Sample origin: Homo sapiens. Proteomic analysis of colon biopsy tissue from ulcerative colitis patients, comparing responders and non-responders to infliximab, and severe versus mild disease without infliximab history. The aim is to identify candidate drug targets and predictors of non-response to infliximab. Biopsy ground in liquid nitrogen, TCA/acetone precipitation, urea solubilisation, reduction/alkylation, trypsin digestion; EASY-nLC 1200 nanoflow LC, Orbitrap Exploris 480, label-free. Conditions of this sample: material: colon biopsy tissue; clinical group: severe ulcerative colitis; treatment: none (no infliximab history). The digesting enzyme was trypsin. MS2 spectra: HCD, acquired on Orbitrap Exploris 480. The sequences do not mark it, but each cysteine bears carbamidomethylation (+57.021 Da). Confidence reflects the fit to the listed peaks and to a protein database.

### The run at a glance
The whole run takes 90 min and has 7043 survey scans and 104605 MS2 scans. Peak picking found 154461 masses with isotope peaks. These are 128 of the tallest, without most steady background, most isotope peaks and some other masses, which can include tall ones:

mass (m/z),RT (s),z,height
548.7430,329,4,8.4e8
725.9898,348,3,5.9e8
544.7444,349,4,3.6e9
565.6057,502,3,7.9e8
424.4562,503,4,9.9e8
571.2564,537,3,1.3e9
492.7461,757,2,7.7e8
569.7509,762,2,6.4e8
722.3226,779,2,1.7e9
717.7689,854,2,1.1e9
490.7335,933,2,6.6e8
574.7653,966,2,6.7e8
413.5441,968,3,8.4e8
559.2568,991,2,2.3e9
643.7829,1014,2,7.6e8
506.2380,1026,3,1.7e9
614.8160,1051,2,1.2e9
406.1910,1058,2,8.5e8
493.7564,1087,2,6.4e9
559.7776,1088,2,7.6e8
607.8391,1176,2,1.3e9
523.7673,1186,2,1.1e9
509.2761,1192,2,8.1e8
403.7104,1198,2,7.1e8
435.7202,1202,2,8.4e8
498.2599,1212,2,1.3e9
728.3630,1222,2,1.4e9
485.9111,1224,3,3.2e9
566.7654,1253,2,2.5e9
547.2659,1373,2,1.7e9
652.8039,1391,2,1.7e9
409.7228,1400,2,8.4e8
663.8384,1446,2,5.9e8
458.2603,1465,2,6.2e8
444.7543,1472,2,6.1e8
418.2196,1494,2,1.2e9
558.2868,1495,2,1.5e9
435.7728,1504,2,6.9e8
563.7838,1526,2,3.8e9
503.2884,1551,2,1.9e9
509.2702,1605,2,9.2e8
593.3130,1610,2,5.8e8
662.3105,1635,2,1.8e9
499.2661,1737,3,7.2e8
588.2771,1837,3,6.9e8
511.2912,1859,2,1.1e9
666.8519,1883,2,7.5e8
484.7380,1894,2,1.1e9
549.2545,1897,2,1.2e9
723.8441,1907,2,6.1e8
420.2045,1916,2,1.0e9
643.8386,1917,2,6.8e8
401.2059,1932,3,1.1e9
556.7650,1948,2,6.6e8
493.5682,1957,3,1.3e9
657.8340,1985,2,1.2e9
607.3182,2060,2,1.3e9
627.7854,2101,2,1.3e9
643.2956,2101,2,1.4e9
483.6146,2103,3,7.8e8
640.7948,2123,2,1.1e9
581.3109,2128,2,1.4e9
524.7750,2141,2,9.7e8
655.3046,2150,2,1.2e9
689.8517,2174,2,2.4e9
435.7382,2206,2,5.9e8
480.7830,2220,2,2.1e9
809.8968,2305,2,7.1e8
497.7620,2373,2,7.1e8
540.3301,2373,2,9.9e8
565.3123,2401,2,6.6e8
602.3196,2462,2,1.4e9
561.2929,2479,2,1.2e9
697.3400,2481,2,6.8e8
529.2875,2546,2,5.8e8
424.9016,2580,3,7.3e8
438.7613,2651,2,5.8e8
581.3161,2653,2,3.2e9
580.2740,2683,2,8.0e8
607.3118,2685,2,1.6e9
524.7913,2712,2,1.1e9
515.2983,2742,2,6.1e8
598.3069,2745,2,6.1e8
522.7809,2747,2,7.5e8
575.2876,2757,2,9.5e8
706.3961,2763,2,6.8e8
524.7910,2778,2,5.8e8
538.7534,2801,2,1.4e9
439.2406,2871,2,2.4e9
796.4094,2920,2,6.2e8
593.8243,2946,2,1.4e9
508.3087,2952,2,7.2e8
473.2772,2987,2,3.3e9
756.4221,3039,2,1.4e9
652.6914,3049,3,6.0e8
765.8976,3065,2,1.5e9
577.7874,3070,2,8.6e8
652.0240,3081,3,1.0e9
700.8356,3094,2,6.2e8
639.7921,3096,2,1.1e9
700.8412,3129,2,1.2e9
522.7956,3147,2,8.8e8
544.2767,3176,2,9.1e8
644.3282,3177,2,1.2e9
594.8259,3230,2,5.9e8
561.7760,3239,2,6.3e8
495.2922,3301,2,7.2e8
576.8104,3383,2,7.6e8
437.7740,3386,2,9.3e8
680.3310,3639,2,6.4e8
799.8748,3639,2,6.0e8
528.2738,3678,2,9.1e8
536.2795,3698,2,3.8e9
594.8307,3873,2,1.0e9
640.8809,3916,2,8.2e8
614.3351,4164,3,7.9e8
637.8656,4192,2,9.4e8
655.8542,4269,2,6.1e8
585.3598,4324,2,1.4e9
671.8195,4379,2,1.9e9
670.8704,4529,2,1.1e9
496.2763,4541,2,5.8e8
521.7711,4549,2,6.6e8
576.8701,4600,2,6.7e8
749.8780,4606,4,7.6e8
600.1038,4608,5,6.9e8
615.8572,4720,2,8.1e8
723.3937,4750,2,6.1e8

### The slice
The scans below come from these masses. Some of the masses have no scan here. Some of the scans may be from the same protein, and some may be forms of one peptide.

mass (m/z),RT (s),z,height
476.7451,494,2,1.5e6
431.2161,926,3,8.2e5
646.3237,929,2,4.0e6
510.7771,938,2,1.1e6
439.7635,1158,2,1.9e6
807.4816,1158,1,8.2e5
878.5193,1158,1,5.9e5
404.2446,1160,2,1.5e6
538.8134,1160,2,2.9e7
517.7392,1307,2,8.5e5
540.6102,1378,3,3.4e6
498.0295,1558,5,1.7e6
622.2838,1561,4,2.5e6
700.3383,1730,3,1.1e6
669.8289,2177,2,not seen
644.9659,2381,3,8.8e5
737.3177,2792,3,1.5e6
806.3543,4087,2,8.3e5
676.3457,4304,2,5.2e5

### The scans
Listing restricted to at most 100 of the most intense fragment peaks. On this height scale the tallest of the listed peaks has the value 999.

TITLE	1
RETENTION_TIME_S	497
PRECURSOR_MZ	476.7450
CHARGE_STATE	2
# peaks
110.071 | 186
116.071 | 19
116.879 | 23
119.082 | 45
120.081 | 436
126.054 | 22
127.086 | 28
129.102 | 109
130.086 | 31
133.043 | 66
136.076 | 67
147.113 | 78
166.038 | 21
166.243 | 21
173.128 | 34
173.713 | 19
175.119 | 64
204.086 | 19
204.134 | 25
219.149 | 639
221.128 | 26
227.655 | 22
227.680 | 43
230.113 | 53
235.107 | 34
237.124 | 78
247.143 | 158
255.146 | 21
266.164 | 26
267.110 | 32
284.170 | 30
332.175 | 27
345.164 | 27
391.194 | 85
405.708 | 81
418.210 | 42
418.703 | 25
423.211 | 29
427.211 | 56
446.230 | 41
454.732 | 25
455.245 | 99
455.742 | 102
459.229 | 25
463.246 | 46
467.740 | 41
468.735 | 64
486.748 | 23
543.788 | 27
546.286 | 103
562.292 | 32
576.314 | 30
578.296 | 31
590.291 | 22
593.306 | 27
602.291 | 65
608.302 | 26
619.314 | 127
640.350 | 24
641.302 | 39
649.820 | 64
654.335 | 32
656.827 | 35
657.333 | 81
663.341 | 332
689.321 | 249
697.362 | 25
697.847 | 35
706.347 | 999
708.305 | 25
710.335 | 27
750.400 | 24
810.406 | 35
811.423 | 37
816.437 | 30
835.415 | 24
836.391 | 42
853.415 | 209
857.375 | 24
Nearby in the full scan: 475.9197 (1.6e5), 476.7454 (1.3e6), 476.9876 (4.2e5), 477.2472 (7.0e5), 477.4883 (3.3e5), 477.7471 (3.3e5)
Peak identities: 175.119 is y1; 619.314 is y5; 706.347 is y6; 853.415 is y7; 427.211 is y7^2; 247.143 is b2; 391.194 is b4; 562.292 is b5; 602.291 is y5-NH3; 689.321 is y6-NH3; 345.164 is y6-NH3^2; 836.391 is y7-NH3; 418.210 is y7-H2O^2; 219.149 is a2; 467.740 is prec-H2O^2; 235.107 is internal FS; 120.081 is immonium F
What it could be:
#1 VFSGK[Carbamyl]SER (high, 90%)
Protein: Heterogeneous nuclear ribonucleoprotein L (HNRNPL, P14866)

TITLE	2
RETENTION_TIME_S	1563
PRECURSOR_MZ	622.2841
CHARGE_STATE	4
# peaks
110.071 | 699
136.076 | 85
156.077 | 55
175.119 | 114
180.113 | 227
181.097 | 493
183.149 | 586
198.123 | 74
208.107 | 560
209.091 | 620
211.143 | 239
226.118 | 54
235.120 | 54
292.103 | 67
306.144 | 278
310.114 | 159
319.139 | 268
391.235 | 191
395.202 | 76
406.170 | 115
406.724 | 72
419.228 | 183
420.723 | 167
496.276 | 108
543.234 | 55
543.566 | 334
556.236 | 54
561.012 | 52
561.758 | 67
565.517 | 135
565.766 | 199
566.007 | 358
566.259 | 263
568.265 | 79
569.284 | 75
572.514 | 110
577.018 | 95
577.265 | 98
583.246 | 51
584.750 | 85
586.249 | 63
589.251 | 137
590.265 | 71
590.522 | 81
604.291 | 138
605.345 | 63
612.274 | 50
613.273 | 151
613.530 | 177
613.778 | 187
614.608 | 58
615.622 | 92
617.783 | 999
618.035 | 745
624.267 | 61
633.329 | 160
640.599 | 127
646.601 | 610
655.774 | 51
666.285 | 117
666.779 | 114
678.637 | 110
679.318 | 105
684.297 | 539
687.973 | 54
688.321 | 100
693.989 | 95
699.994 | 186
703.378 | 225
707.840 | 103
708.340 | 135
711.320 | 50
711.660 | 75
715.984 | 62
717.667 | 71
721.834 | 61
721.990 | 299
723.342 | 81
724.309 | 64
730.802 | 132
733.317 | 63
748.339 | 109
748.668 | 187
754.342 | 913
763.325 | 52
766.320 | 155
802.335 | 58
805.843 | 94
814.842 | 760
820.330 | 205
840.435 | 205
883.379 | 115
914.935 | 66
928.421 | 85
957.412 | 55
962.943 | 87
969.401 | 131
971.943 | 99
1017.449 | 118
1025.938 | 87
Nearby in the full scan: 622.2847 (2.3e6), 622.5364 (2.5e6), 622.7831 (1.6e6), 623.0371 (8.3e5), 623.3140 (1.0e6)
Peak identities: 319.139 is y2; 406.170 is y3; 543.234 is y4; 763.325 is y6; 820.330 is y7; 957.412 is y8; 556.236 is y10^2; 584.750 is y11^2; 666.285 is y12^2; 730.802 is y13^2; 766.320 is y14^2; 814.842 is y15^2; 543.566 is y15^3; 883.379 is y16^2; 589.251 is y16^3; 969.401 is y18^2; 646.601 is y18^3; 1025.938 is y19^2; 684.297 is y19^3; 721.990 is y20^3; 754.342 is y21^3; 566.007 is y21^4; 226.118 is b2; 723.342 is b21^3; 802.335 is y7-H2O; 805.843 is y15-H2O^2; 208.107 is b2-H2O; 209.091 is b2-NH3; 306.144 is b3-NH3; 419.228 is b4-NH3; 703.378 is b7-H2O; 840.435 is b8-H2O; 420.723 is b8-H2O^2; 569.284 is b11-H2O^2; 679.318 is b13-H2O^2; 707.840 is b14-H2O^2; 708.340 is b14-NH3^2; 198.123 is a2; 617.783 is prec-H2O^4; 618.035 is prec-NH3^4; 183.149 is internal PL-CO; 211.143 is internal PL; 235.120 is internal HP; 310.114 is internal GDH; 496.276 is internal PLLGD; 110.071 is immonium H; 136.076 is immonium Y; 566.259 is y21^4 M+1
What it could be:
#1 QPPLLGDHPAEYGGPHGGYHSHY (very high, 99%)
Protein: Heterogeneous nuclear ribonucleoprotein L (HNRNPL, P14866)

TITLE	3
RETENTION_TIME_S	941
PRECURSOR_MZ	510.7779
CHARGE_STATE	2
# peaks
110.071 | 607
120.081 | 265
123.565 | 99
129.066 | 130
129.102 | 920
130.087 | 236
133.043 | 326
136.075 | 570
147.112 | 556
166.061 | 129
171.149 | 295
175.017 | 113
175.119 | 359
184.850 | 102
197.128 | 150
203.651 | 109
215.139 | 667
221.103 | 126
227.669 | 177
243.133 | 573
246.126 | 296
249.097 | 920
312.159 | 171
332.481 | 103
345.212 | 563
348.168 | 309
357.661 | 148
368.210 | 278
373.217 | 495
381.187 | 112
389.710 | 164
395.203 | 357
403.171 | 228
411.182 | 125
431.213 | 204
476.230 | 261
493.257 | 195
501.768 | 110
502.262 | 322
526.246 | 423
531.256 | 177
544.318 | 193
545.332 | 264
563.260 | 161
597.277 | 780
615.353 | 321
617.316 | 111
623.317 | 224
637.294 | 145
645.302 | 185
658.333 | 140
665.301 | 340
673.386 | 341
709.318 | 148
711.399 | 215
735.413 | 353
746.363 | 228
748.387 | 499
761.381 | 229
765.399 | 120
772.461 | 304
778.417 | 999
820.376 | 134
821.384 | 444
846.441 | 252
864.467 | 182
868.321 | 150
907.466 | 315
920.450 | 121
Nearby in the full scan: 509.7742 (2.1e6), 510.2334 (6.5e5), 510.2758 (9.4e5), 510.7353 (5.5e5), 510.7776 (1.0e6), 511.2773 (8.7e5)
Peak identities: 175.119 is y1; 373.217 is y3; 544.318 is y4; 615.353 is y5; 778.417 is y6; 389.710 is y6^2; 907.466 is y7; 243.133 is b2; 846.441 is b7; 761.381 is y6-NH3; 215.139 is a2; 501.768 is prec-H2O^2; 502.262 is prec-NH3^2; 136.075 is immonium Y
What it could be:
#1 IEYAK[Carbamyl]PTR (high, 90%)
Protein: Heterogeneous nuclear ribonucleoprotein L (HNRNPL, P14866)

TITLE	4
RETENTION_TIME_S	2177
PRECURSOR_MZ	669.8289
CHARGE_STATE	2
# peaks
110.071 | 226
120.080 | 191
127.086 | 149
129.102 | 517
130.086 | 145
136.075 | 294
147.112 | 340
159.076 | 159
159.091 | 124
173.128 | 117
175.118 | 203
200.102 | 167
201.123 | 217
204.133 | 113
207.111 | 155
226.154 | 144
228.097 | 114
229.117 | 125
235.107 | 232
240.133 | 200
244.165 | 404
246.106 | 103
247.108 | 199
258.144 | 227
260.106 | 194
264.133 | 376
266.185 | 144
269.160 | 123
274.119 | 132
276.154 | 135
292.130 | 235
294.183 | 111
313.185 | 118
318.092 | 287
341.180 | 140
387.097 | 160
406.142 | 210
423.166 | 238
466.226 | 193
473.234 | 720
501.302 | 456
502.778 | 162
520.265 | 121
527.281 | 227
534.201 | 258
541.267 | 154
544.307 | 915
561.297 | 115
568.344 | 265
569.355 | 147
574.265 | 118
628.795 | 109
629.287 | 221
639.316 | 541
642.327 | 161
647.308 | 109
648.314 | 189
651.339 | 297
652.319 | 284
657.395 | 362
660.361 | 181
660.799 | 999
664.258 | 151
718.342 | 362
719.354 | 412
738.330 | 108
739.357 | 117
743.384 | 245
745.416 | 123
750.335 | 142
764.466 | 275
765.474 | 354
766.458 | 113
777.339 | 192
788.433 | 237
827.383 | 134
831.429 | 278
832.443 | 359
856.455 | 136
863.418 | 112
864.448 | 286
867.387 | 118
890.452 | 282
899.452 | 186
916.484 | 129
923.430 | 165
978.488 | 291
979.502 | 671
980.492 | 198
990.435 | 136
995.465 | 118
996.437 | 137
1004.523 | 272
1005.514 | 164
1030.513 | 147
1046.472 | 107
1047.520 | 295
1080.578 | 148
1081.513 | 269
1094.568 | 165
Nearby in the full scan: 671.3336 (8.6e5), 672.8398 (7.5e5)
Peak identities: 147.112 is y1; 276.154 is y2; 544.307 is y4; 657.395 is y5; 788.433 is y6; 916.484 is y7; 1047.520 is y8; 292.130 is b2; 423.166 is b3; 129.102 is y1-H2O; 130.086 is y1-NH3; 258.144 is y2-H2O; 527.281 is y4-NH3; 899.452 is y7-NH3; 1030.513 is y8-NH3; 274.119 is b2-H2O; 406.142 is b3-NH3; 534.201 is b4-NH3; 664.258 is b5-H2O; 777.339 is b6-H2O; 1046.472 is b8-NH3; 264.133 is a2; 136.075 is immonium Y
What it could be:
#1 QYMQMLPK[Carbamyl]EK (high, 90%)
Protein: Testin (TES, Q9UGI8)

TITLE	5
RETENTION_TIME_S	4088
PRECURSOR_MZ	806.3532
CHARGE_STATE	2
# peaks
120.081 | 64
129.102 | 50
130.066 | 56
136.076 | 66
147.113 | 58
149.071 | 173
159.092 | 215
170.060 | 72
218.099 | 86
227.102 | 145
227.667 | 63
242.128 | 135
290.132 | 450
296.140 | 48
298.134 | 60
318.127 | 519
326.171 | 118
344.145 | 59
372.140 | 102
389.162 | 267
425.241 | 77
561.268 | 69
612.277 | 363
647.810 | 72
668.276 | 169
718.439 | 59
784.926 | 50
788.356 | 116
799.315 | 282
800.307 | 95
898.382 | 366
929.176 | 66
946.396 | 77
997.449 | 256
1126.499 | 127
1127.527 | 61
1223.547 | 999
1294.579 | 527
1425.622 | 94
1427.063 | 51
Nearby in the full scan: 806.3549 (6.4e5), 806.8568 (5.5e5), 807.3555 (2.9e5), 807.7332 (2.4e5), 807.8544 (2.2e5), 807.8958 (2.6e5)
Peak identities: 147.113 is y1; 668.276 is y5; 799.315 is y6; 898.382 is y7; 997.449 is y8; 1126.499 is y9; 1223.547 is y10; 612.277 is y10^2; 1294.579 is y11; 1425.622 is y12; 318.127 is b2; 389.162 is b3; 129.102 is y1-H2O; 290.132 is a2; 227.102 is internal PE; 326.171 is internal PEV; 425.241 is internal PEVV; 159.092 is immonium W
What it could be:
#1 WMAPEVVMCETMK (very high, 99%)
Protein: Serine/threonine-protein kinase 10 (STK10, O94804)

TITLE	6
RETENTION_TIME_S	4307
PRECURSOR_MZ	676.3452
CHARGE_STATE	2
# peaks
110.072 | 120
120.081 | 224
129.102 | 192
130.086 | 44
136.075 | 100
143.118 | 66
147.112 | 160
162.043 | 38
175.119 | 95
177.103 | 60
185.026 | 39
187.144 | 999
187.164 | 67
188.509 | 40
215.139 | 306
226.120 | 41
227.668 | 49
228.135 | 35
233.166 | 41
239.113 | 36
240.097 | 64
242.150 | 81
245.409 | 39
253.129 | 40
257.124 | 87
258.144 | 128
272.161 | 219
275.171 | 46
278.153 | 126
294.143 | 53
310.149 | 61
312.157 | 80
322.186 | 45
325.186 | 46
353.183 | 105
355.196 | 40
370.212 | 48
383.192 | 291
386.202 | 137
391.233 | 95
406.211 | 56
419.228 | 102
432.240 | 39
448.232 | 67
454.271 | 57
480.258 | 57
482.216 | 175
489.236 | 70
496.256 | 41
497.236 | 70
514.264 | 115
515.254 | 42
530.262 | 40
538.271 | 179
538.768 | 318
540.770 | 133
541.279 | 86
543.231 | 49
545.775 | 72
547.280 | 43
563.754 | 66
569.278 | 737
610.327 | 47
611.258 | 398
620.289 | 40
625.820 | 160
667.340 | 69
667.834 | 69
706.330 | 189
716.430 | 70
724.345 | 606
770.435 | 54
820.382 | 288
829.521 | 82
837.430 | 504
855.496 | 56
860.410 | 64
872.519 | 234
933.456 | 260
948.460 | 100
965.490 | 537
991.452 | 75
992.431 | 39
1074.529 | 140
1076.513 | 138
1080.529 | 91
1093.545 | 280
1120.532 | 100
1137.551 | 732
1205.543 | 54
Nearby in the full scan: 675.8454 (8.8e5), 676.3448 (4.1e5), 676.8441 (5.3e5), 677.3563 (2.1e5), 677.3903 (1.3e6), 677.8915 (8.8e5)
Peak identities: 147.112 is y1; 278.153 is y2; 406.211 is y3; 569.278 is y4; 706.330 is y5; 820.382 is y6; 933.456 is y7; 1080.529 is y8; 540.770 is y8^2; 1137.551 is y9; 625.820 is y10^2; 215.139 is b2; 272.161 is b3; 419.228 is b4; 1074.529 is b9; 129.102 is y1-H2O; 130.086 is y1-NH3; 1120.532 is y9-NH3; 187.144 is a2; 391.233 is a4; 667.340 is prec-H2O^2; 667.834 is prec-NH3^2; 228.135 is internal LN; 543.231 is internal NHYQ; 110.072 is immonium H; 120.081 is immonium F; 136.075 is immonium Y
What it could be:
#1 TLGFLNHYQMK (very high, 99%)
Protein: Heterogeneous nuclear ribonucleoprotein L (HNRNPL, P14866)

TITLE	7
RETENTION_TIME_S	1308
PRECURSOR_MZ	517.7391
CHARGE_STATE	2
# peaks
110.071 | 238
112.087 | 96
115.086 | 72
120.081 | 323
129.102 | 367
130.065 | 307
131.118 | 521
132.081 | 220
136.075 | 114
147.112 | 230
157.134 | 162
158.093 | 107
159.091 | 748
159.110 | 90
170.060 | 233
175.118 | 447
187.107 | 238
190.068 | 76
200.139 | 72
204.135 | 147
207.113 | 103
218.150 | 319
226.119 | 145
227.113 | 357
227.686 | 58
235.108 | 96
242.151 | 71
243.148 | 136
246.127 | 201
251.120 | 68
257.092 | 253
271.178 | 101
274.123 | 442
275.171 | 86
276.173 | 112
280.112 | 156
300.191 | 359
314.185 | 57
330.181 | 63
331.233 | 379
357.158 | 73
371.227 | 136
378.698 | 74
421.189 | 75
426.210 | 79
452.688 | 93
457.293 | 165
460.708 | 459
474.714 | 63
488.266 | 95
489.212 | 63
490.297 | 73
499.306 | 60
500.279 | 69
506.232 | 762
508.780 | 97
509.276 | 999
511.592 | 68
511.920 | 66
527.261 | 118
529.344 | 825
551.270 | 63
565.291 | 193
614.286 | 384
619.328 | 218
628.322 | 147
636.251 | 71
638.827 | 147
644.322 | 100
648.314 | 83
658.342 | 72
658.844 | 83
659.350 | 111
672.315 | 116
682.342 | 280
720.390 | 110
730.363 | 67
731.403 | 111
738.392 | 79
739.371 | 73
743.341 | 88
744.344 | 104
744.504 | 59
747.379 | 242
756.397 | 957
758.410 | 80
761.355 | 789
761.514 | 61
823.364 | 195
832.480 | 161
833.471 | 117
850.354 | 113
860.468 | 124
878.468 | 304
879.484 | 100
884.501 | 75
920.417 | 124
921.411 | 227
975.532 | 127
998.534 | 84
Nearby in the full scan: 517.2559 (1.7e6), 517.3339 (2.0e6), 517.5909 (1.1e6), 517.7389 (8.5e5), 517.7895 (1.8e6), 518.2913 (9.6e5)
Peak identities: 227.113 is y2; 426.210 is y4; 527.261 is y5; 614.286 is y6; 761.355 is y7; 274.123 is b2; 421.189 is b3; 743.341 is y7-H2O; 452.688 is y8-NH3^2; 246.127 is a2; 110.071 is immonium H; 120.081 is immonium F
What it could be:
#1 LCFSTAQHA (very high, 99%)
Protein: Heterogeneous nuclear ribonucleoprotein L (HNRNPL, P14866)

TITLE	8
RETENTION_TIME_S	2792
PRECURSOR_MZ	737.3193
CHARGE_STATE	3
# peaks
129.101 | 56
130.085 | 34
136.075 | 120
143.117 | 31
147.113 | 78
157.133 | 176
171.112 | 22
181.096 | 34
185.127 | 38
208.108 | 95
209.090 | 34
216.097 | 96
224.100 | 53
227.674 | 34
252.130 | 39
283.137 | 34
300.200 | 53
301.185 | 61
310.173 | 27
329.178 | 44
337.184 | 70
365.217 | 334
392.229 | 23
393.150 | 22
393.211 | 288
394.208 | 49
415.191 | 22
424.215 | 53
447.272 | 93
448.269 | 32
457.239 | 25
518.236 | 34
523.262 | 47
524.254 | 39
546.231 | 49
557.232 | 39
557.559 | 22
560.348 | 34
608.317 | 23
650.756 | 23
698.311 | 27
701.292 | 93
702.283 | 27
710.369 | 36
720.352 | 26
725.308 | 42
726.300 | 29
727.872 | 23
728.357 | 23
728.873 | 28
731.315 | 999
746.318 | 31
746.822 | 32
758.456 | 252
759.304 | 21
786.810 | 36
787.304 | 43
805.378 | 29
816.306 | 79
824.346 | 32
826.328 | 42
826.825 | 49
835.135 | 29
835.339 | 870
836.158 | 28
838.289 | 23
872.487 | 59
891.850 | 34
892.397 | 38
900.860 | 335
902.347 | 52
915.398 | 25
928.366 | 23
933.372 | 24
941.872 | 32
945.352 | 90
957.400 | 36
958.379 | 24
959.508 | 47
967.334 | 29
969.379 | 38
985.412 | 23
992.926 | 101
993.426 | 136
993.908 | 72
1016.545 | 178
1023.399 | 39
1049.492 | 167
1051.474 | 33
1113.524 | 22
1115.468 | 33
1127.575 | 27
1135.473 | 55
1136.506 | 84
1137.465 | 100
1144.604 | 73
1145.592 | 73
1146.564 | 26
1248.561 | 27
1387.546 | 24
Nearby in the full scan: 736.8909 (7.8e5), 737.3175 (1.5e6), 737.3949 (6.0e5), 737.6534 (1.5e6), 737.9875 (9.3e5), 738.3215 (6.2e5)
Peak identities: 147.113 is y1; 310.173 is y2; 557.232 is y4; 701.292 is y6; 816.306 is y7; 967.334 is y8; 1137.465 is y10; 650.756 is y11^2; 1387.546 is y12; 786.810 is y14^2; 835.339 is y15^2; 900.860 is y16^2; 957.400 is y17^2; 992.926 is y18^2; 129.101 is y1-H2O; 130.085 is y1-NH3; 826.328 is y15-H2O^2; 826.825 is y15-NH3^2; 891.850 is y16-H2O^2; 208.108 is b2-H2O; 209.090 is b2-NH3; 392.229 is b4-H2O; 393.211 is b4-NH3; 523.262 is b5-H2O; 524.254 is b5-NH3; 1113.524 is b11-NH3; 731.315 is prec-H2O^3; 143.117 is internal GL-CO; 157.133 is internal AI-CO; 171.112 is internal GL; 185.127 is internal AI; 216.097 is internal QS; 283.137 is internal PGQ; 136.075 is immonium Y; 993.426 is y18^2 M+1
What it could be:
#1 QPAIMPGQSYGLEDGSCSYK plus a sodium ion in place of a proton (+21.982 Da), site not determined (high, 90%)
Protein: Heterogeneous nuclear ribonucleoprotein L (HNRNPL, P14866)

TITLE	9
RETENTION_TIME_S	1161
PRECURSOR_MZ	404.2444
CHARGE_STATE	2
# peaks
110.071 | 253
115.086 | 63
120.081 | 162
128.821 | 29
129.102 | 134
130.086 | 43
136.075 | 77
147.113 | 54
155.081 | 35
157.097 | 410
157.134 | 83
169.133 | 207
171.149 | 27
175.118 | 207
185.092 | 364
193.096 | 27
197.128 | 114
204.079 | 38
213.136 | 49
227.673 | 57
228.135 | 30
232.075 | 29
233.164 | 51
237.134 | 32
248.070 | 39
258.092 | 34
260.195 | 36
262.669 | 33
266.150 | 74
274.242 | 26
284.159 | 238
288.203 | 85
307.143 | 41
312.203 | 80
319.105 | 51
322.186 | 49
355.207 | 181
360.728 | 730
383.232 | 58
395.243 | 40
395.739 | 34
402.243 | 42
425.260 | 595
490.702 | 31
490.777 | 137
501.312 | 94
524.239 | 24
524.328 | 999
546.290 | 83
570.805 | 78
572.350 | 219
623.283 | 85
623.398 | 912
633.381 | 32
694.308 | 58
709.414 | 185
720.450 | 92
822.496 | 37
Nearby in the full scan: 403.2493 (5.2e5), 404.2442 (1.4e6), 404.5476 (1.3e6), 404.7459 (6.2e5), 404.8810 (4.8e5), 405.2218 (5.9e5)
Peak identities: 175.118 is y1; 288.203 is y2; 425.260 is y3; 524.328 is y4; 262.669 is y4^2; 623.398 is y5; 312.203 is y5^2; 720.450 is y6; 360.728 is y6^2; 185.092 is b2; 284.159 is b3; 383.232 is b4; 266.150 is b3-H2O; 157.097 is a2; 395.243 is prec-H2O^2; 169.133 is internal PV-CO; 197.128 is internal PV; 237.134 is internal VH; 110.071 is immonium H
What it could be:
#1 SPVVHIR (very high, 99%)
Protein: Heterogeneous nuclear ribonucleoprotein L (HNRNPL, P14866)

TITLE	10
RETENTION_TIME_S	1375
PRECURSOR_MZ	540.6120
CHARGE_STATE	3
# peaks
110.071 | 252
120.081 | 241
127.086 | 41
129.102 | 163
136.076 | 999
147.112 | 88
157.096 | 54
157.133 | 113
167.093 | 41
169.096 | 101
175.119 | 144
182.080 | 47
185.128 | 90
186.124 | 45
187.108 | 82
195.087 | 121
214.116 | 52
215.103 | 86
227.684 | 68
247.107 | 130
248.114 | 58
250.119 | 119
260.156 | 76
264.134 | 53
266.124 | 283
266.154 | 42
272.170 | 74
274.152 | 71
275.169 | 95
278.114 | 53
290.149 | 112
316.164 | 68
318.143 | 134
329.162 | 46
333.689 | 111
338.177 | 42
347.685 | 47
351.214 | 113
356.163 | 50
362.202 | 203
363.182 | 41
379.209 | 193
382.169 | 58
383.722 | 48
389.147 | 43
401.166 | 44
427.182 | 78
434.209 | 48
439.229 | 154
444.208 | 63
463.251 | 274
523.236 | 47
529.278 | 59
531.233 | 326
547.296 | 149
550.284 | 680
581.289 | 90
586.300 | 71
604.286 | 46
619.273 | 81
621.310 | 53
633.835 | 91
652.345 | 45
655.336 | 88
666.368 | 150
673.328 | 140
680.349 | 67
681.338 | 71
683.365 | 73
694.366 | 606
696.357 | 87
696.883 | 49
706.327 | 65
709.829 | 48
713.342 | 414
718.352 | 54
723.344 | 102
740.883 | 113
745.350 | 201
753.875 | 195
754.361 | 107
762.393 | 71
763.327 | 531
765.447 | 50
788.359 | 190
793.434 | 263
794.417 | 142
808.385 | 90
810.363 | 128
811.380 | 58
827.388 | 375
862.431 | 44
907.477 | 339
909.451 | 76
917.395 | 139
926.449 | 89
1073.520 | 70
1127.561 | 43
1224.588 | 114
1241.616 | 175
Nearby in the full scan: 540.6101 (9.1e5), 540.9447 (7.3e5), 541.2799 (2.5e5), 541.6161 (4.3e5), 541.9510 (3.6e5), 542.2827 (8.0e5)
Peak identities: 147.112 is y1; 275.169 is y2; 362.202 is y3; 463.251 is y4; 550.284 is y5; 713.342 is y6; 827.388 is y7; 926.449 is y8; 1073.520 is y9; 1241.616 is y11; 621.310 is y11^2; 718.352 is y13^2; 753.875 is y14^2; 185.128 is b2; 379.209 is b4; 547.296 is b6; 274.152 is b6^2; 694.366 is b7; 347.685 is b7^2; 793.434 is b8; 907.477 is b9; 673.328 is b13^2; 129.102 is y1-H2O; 810.363 is y7-NH3; 1224.588 is y11-NH3; 709.829 is y13-NH3^2; 745.350 is y14-NH3^2; 157.133 is a2; 351.214 is a4; 666.368 is a7; 167.093 is internal GH-CO; 169.096 is internal PA; 186.124 is internal VN-CO; 195.087 is internal GH; 214.116 is internal VN; 250.119 is internal NY-CO; 266.124 is internal AGH; 278.114 is internal NY; 316.164 is internal PAF; 529.278 is internal PAFVN; 110.071 is immonium H; 120.081 is immonium F; 136.076 is immonium Y
What it could be:
#1 IAGHPAFVNYSTSQK (very high, 99%)
Protein: Heterogeneous nuclear ribonucleoprotein L (HNRNPL, P14866)

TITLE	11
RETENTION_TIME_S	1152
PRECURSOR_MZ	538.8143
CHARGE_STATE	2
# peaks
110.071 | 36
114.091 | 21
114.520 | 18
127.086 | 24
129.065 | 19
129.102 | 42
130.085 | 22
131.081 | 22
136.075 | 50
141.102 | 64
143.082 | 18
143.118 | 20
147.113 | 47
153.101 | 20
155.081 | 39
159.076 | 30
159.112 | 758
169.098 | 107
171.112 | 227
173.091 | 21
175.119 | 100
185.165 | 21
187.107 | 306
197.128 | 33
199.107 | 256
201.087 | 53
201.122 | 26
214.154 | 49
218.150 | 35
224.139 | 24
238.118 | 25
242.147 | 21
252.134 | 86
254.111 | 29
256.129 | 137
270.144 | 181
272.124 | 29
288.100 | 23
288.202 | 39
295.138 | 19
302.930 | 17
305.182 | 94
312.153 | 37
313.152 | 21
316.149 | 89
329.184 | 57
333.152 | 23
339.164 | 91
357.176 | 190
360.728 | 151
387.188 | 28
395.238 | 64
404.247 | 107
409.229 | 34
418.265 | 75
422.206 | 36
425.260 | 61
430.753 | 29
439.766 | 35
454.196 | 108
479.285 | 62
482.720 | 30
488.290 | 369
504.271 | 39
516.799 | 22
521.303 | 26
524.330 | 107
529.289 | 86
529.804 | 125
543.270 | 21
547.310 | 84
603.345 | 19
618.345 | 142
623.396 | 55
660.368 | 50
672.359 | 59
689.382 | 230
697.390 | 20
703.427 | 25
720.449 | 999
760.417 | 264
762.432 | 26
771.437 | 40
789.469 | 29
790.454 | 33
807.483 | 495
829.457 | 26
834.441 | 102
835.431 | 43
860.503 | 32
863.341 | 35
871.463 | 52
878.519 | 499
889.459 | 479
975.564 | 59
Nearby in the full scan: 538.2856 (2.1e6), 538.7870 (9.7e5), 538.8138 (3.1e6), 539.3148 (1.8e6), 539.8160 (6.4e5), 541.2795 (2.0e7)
Compared with scan 9, this peptide measures about 269.14 Da heavier. The two peak together, so the shorter may have broken off the longer in the ion source. Recurring here: scan 9's y1, y2, y3, y4, y5, y6 and y6^2.
Peak identities: 175.119 is y1; 288.202 is y2; 425.260 is y3; 524.330 is y4; 623.396 is y5; 720.449 is y6; 360.728 is y6^2; 807.483 is y7; 404.247 is y7^2; 878.519 is y8; 439.766 is y8^2; 975.564 is y9; 488.290 is y9^2; 199.107 is b2; 270.144 is b3; 357.176 is b4; 703.427 is y6-NH3; 789.469 is y7-H2O; 790.454 is y7-NH3; 395.238 is y7-H2O^2; 860.503 is y8-H2O; 430.753 is y8-H2O^2; 479.285 is y9-H2O^2; 252.134 is b3-H2O; 339.164 is b4-H2O; 171.112 is a2; 242.147 is a3; 329.184 is a4; 529.804 is prec-H2O^2; 131.081 is internal AS-CO; 141.102 is internal PA-CO; 159.076 is internal AS; 169.098 is internal PA; 197.128 is internal PV; 238.118 is internal PAS-H2O; 256.129 is internal PAS; 110.071 is immonium H
What it could be:
#1 TPASPVVHIR (very high, 99%)
Protein: Heterogeneous nuclear ribonucleoprotein L (HNRNPL, P14866)
Looks chimeric with: SVEAAAELSAK [z=2] - 147.113 is y1; 187.107 is b2; 218.150 is y2; 305.182 is y3; 316.149 is b3; 387.188 is b4; 418.265 is y4; 547.310 is y5; 618.345 is y6; 689.382 is y7; 760.417 is y8; 889.459 is y9

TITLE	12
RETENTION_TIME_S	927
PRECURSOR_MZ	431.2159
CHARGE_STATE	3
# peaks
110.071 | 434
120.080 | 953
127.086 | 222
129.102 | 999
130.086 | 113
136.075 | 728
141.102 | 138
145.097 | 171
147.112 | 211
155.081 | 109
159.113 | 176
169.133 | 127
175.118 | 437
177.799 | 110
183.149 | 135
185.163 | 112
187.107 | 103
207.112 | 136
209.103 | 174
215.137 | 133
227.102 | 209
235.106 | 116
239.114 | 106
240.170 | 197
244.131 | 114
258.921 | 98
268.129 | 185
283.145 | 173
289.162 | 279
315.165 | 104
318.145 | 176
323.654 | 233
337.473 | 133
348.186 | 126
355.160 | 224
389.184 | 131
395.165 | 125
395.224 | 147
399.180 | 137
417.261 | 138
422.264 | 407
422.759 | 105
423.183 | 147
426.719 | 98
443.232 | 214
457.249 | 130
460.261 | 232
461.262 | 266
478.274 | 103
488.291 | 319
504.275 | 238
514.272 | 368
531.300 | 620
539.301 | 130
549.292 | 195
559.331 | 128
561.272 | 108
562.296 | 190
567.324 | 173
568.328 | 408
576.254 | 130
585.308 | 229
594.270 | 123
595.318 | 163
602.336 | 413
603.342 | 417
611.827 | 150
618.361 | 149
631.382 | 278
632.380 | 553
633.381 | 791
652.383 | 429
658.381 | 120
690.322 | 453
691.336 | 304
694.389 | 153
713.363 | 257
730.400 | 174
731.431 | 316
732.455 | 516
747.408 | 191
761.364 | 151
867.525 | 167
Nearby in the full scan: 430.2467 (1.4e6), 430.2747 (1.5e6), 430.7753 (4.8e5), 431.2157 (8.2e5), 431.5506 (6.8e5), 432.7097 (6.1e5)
Peak identities: 175.118 is y1; 289.162 is y2; 460.261 is y3; 531.300 is y4; 602.336 is y5; 730.400 is y6; 235.106 is b2; 690.322 is b6; 443.232 is y3-NH3; 514.272 is y4-NH3; 585.308 is y5-NH3; 713.363 is y6-NH3; 318.145 is b3-H2O; 207.112 is a2; 355.160 is internal PEQ; 120.080 is immonium F
What it could be:
#1 FSTPEQAAK[Carbamyl]NR (high, 90%)
Protein: Heterogeneous nuclear ribonucleoprotein L (HNRNPL, P14866)

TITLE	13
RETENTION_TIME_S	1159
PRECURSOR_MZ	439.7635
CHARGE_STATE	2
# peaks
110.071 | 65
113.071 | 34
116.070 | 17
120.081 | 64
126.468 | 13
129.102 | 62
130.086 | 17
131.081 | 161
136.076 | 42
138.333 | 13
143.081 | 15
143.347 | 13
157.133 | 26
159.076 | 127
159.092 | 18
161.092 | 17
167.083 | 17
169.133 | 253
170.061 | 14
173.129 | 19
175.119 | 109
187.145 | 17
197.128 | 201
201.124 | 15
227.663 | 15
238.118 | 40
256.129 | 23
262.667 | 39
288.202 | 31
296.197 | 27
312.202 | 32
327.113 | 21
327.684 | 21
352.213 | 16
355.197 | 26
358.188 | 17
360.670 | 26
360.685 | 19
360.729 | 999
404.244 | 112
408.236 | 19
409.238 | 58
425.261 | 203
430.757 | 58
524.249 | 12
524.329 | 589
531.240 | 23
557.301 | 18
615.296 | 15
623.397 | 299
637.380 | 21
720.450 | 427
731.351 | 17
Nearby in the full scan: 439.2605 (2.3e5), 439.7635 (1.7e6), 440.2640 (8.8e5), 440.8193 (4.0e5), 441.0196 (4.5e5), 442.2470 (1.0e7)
Compared with scan 9, this peptide measures about 71.04 Da heavier. Recurring here: that scan's y2, y3, y4, y4^2, y5, y5^2, y6 and y6^2. Shifted by that mass: that scan's b2 to 256.129 (b3 here), b3 to 355.197 (b4 here).
Peak identities: 175.119 is y1; 288.202 is y2; 425.261 is y3; 524.329 is y4; 262.667 is y4^2; 623.397 is y5; 312.202 is y5^2; 720.450 is y6; 360.729 is y6^2; 404.244 is y7^2; 159.076 is b2; 256.129 is b3; 355.197 is b4; 408.236 is y3-NH3; 352.213 is y6-NH3^2; 238.118 is b3-H2O; 131.081 is a2; 430.757 is prec-H2O^2; 169.133 is internal PV-CO; 197.128 is internal PV; 296.197 is internal PVV; 110.071 is immonium H
What it could be:
#1 ASPVVHIR (very high, 99%)
Protein: Heterogeneous nuclear ribonucleoprotein L (HNRNPL, P14866)

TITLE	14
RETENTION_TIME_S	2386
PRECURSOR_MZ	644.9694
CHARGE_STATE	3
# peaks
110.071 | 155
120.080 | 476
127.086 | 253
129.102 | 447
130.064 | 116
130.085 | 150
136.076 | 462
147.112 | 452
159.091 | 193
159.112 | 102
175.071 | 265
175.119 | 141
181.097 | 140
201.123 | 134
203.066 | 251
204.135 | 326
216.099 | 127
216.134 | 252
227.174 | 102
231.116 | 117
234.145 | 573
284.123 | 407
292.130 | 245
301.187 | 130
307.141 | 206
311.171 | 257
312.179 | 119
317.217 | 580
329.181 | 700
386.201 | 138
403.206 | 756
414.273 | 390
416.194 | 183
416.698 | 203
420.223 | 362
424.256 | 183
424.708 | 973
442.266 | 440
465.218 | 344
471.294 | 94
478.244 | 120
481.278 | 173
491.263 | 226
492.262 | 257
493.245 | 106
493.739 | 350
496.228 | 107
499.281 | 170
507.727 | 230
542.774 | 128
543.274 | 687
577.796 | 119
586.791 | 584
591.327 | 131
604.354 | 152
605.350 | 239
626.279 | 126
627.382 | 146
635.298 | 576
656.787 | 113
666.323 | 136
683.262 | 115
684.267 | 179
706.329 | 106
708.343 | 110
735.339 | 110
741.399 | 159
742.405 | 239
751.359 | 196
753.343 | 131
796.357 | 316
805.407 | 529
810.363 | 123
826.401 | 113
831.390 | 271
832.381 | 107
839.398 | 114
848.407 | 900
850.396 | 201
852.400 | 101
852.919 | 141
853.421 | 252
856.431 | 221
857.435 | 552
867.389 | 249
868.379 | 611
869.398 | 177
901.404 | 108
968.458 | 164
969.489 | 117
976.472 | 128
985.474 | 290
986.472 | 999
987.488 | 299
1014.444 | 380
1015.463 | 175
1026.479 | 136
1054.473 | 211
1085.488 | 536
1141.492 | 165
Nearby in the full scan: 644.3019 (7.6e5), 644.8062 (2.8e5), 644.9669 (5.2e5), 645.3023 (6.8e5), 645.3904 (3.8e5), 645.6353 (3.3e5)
Peak identities: 147.112 is y1; 307.141 is y2; 478.244 is y3; 591.327 is y4; 751.359 is y5; 848.407 is y6; 424.708 is y6^2; 976.472 is y8; 496.228 is b5; 753.343 is b7; 810.363 is b8; 1014.444 is b10; 507.727 is b10^2; 1085.488 is b11; 129.102 is y1-H2O; 130.085 is y1-NH3; 231.116 is y3-NH3^2; 831.390 is y6-NH3; 416.194 is y6-NH3^2; 735.339 is b7-H2O; 110.071 is immonium H; 120.080 is immonium F
What it could be:
#1 MGLGHEQGFGAPCLK[Carbamyl]CK (high, 90%)
Protein: Testin (TES, Q9UGI8)

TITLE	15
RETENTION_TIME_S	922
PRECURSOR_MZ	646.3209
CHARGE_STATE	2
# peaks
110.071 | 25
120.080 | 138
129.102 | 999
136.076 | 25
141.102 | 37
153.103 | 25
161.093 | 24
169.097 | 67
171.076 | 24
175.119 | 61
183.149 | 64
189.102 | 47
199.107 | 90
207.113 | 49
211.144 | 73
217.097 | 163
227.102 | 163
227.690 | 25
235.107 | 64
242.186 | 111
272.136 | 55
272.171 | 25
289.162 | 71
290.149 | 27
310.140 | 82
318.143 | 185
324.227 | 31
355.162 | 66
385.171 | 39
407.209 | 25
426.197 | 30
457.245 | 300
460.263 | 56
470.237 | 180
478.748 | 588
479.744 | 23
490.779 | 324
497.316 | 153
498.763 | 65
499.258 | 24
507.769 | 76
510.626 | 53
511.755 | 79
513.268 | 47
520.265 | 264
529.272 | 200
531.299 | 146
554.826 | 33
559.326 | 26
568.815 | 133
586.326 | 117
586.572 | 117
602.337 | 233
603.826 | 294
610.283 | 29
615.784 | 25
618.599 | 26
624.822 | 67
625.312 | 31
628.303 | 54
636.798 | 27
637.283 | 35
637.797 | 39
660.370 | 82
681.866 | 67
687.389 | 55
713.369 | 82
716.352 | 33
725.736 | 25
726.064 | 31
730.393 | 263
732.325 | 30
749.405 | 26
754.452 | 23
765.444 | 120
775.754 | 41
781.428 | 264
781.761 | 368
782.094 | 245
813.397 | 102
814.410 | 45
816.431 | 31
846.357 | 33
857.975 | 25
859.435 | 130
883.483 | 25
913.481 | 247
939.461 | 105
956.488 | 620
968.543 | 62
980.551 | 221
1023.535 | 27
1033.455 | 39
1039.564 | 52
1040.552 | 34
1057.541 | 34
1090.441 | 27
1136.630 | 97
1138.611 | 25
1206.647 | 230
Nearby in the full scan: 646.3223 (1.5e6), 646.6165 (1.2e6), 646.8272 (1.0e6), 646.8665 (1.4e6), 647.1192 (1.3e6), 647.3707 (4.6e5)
Same neutral mass as scan 12, at another charge and at about the same time. The peaks in common include that scan's b2, y1, y2, y3, y4, y5 and y6.
Peak identities: 175.119 is y1; 289.162 is y2; 460.263 is y3; 531.299 is y4; 602.337 is y5; 730.393 is y6; 859.435 is y7; 956.488 is y8; 478.748 is y8^2; 1057.541 is y9; 529.272 is y9^2; 235.107 is b2; 272.136 is y2-NH3; 713.369 is y6-NH3; 939.461 is y8-NH3; 470.237 is y8-NH3^2; 520.265 is y9-H2O^2; 217.097 is b2-H2O; 318.143 is b3-H2O; 207.113 is a2; 355.162 is internal PEQ; 426.197 is internal PEQA; 120.080 is immonium F
What it could be:
#1 FSTPEQAAK[Carbamyl]NR (high, 90%)
Protein: Heterogeneous nuclear ribonucleoprotein L (HNRNPL, P14866)

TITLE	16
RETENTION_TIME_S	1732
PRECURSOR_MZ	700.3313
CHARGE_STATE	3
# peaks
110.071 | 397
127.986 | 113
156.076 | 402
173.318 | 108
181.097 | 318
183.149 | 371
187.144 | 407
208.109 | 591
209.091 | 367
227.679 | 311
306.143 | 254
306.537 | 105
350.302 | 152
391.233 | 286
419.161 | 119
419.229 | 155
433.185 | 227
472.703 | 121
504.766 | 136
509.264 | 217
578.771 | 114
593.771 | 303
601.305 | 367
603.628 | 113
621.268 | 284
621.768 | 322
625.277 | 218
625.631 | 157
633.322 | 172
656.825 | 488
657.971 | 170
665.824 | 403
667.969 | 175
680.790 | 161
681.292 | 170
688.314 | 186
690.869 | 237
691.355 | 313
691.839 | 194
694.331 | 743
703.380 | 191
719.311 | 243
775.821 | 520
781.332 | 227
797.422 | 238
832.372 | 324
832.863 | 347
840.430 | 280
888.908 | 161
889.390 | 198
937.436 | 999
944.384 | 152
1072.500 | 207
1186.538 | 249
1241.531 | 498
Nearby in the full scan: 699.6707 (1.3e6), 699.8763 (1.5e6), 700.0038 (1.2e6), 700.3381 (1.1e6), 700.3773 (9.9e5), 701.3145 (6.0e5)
Against scan 2, this peptide measures about 387.14 Da lighter. Moved by the same mass, divided by the ion's charge: scan 2's y7 to 433.185 (y4 here), y15^2 to 621.268 (y12^2 here), y18^2 to 775.821 (y15^2 here), y19^2 to 832.372 (y16^2 here).
Peak identities: 156.076 is y1; 433.185 is y4; 781.332 is y8; 944.384 is y9; 472.703 is y9^2; 1241.531 is y12; 621.268 is y12^2; 775.821 is y15^2; 832.372 is y16^2; 888.908 is y17^2; 937.436 is y18^2; 680.790 is y13-H2O^2; 208.109 is b2-H2O; 209.091 is b2-NH3; 306.143 is b3-NH3; 419.229 is b4-NH3; 703.380 is b7-H2O; 840.430 is b8-H2O; 504.766 is b10-H2O^2; 694.331 is prec-H2O^3; 110.071 is immonium H; 621.768 is y12^2 M+1; 681.292 is y13-H2O^2 M+1
What it could be:
#1 QPPLLGDHPAEYGGPHGGYH (high, 90%)
Protein: Heterogeneous nuclear ribonucleoprotein L (HNRNPL, P14866)

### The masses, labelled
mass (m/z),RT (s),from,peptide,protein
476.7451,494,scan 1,VFSGK[Carbamyl]SER,HNRNPL
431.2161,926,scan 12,FSTPEQAAK[Carbamyl]NR,HNRNPL
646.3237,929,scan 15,FSTPEQAAK[Carbamyl]NR,HNRNPL
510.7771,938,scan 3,IEYAK[Carbamyl]PTR,HNRNPL
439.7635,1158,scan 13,ASPVVHIR,HNRNPL
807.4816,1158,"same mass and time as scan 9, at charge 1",SPVVHIR,HNRNPL
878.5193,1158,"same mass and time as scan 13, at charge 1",ASPVVHIR,HNRNPL
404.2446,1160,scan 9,SPVVHIR,HNRNPL
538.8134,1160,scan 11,TPASPVVHIR,HNRNPL
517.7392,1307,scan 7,LCFSTAQHA,HNRNPL
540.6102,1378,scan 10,IAGHPAFVNYSTSQK,HNRNPL
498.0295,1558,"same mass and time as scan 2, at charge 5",QPPLLGDHPAEYGGPHGGYHSHY,HNRNPL
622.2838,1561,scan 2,QPPLLGDHPAEYGGPHGGYHSHY,HNRNPL
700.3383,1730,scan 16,QPPLLGDHPAEYGGPHGGYH,HNRNPL
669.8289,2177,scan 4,QYMQMLPK[Carbamyl]EK,TES
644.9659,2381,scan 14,MGLGHEQGFGAPCLK[Carbamyl]CK,TES
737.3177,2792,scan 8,"QPAIMPGQSYGLEDGSCSYK plus a sodium ion in place of a proton (+21.982 Da), site not determined",HNRNPL
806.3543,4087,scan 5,WMAPEVVMCETMK,STK10
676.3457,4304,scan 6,TLGFLNHYQMK,HNRNPL

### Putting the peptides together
- Scans 1, 2, 3, 6, 7, 8, 9, 10, 11, 12, 13, 15 and 16: 12 peptides of Heterogeneous nuclear ribonucleoprotein L (HNRNPL, P14866). These scans cover residues 98-107, 164-178, 265-272, 306-328, 456-475, 485-495, 534-541, 558-568 and 580-588 of its 589 residues.
- Scans 4 and 14: 2 peptides of Testin (TES, Q9UGI8). These scans cover residues 10-26 and 125-134 of its 421 residues.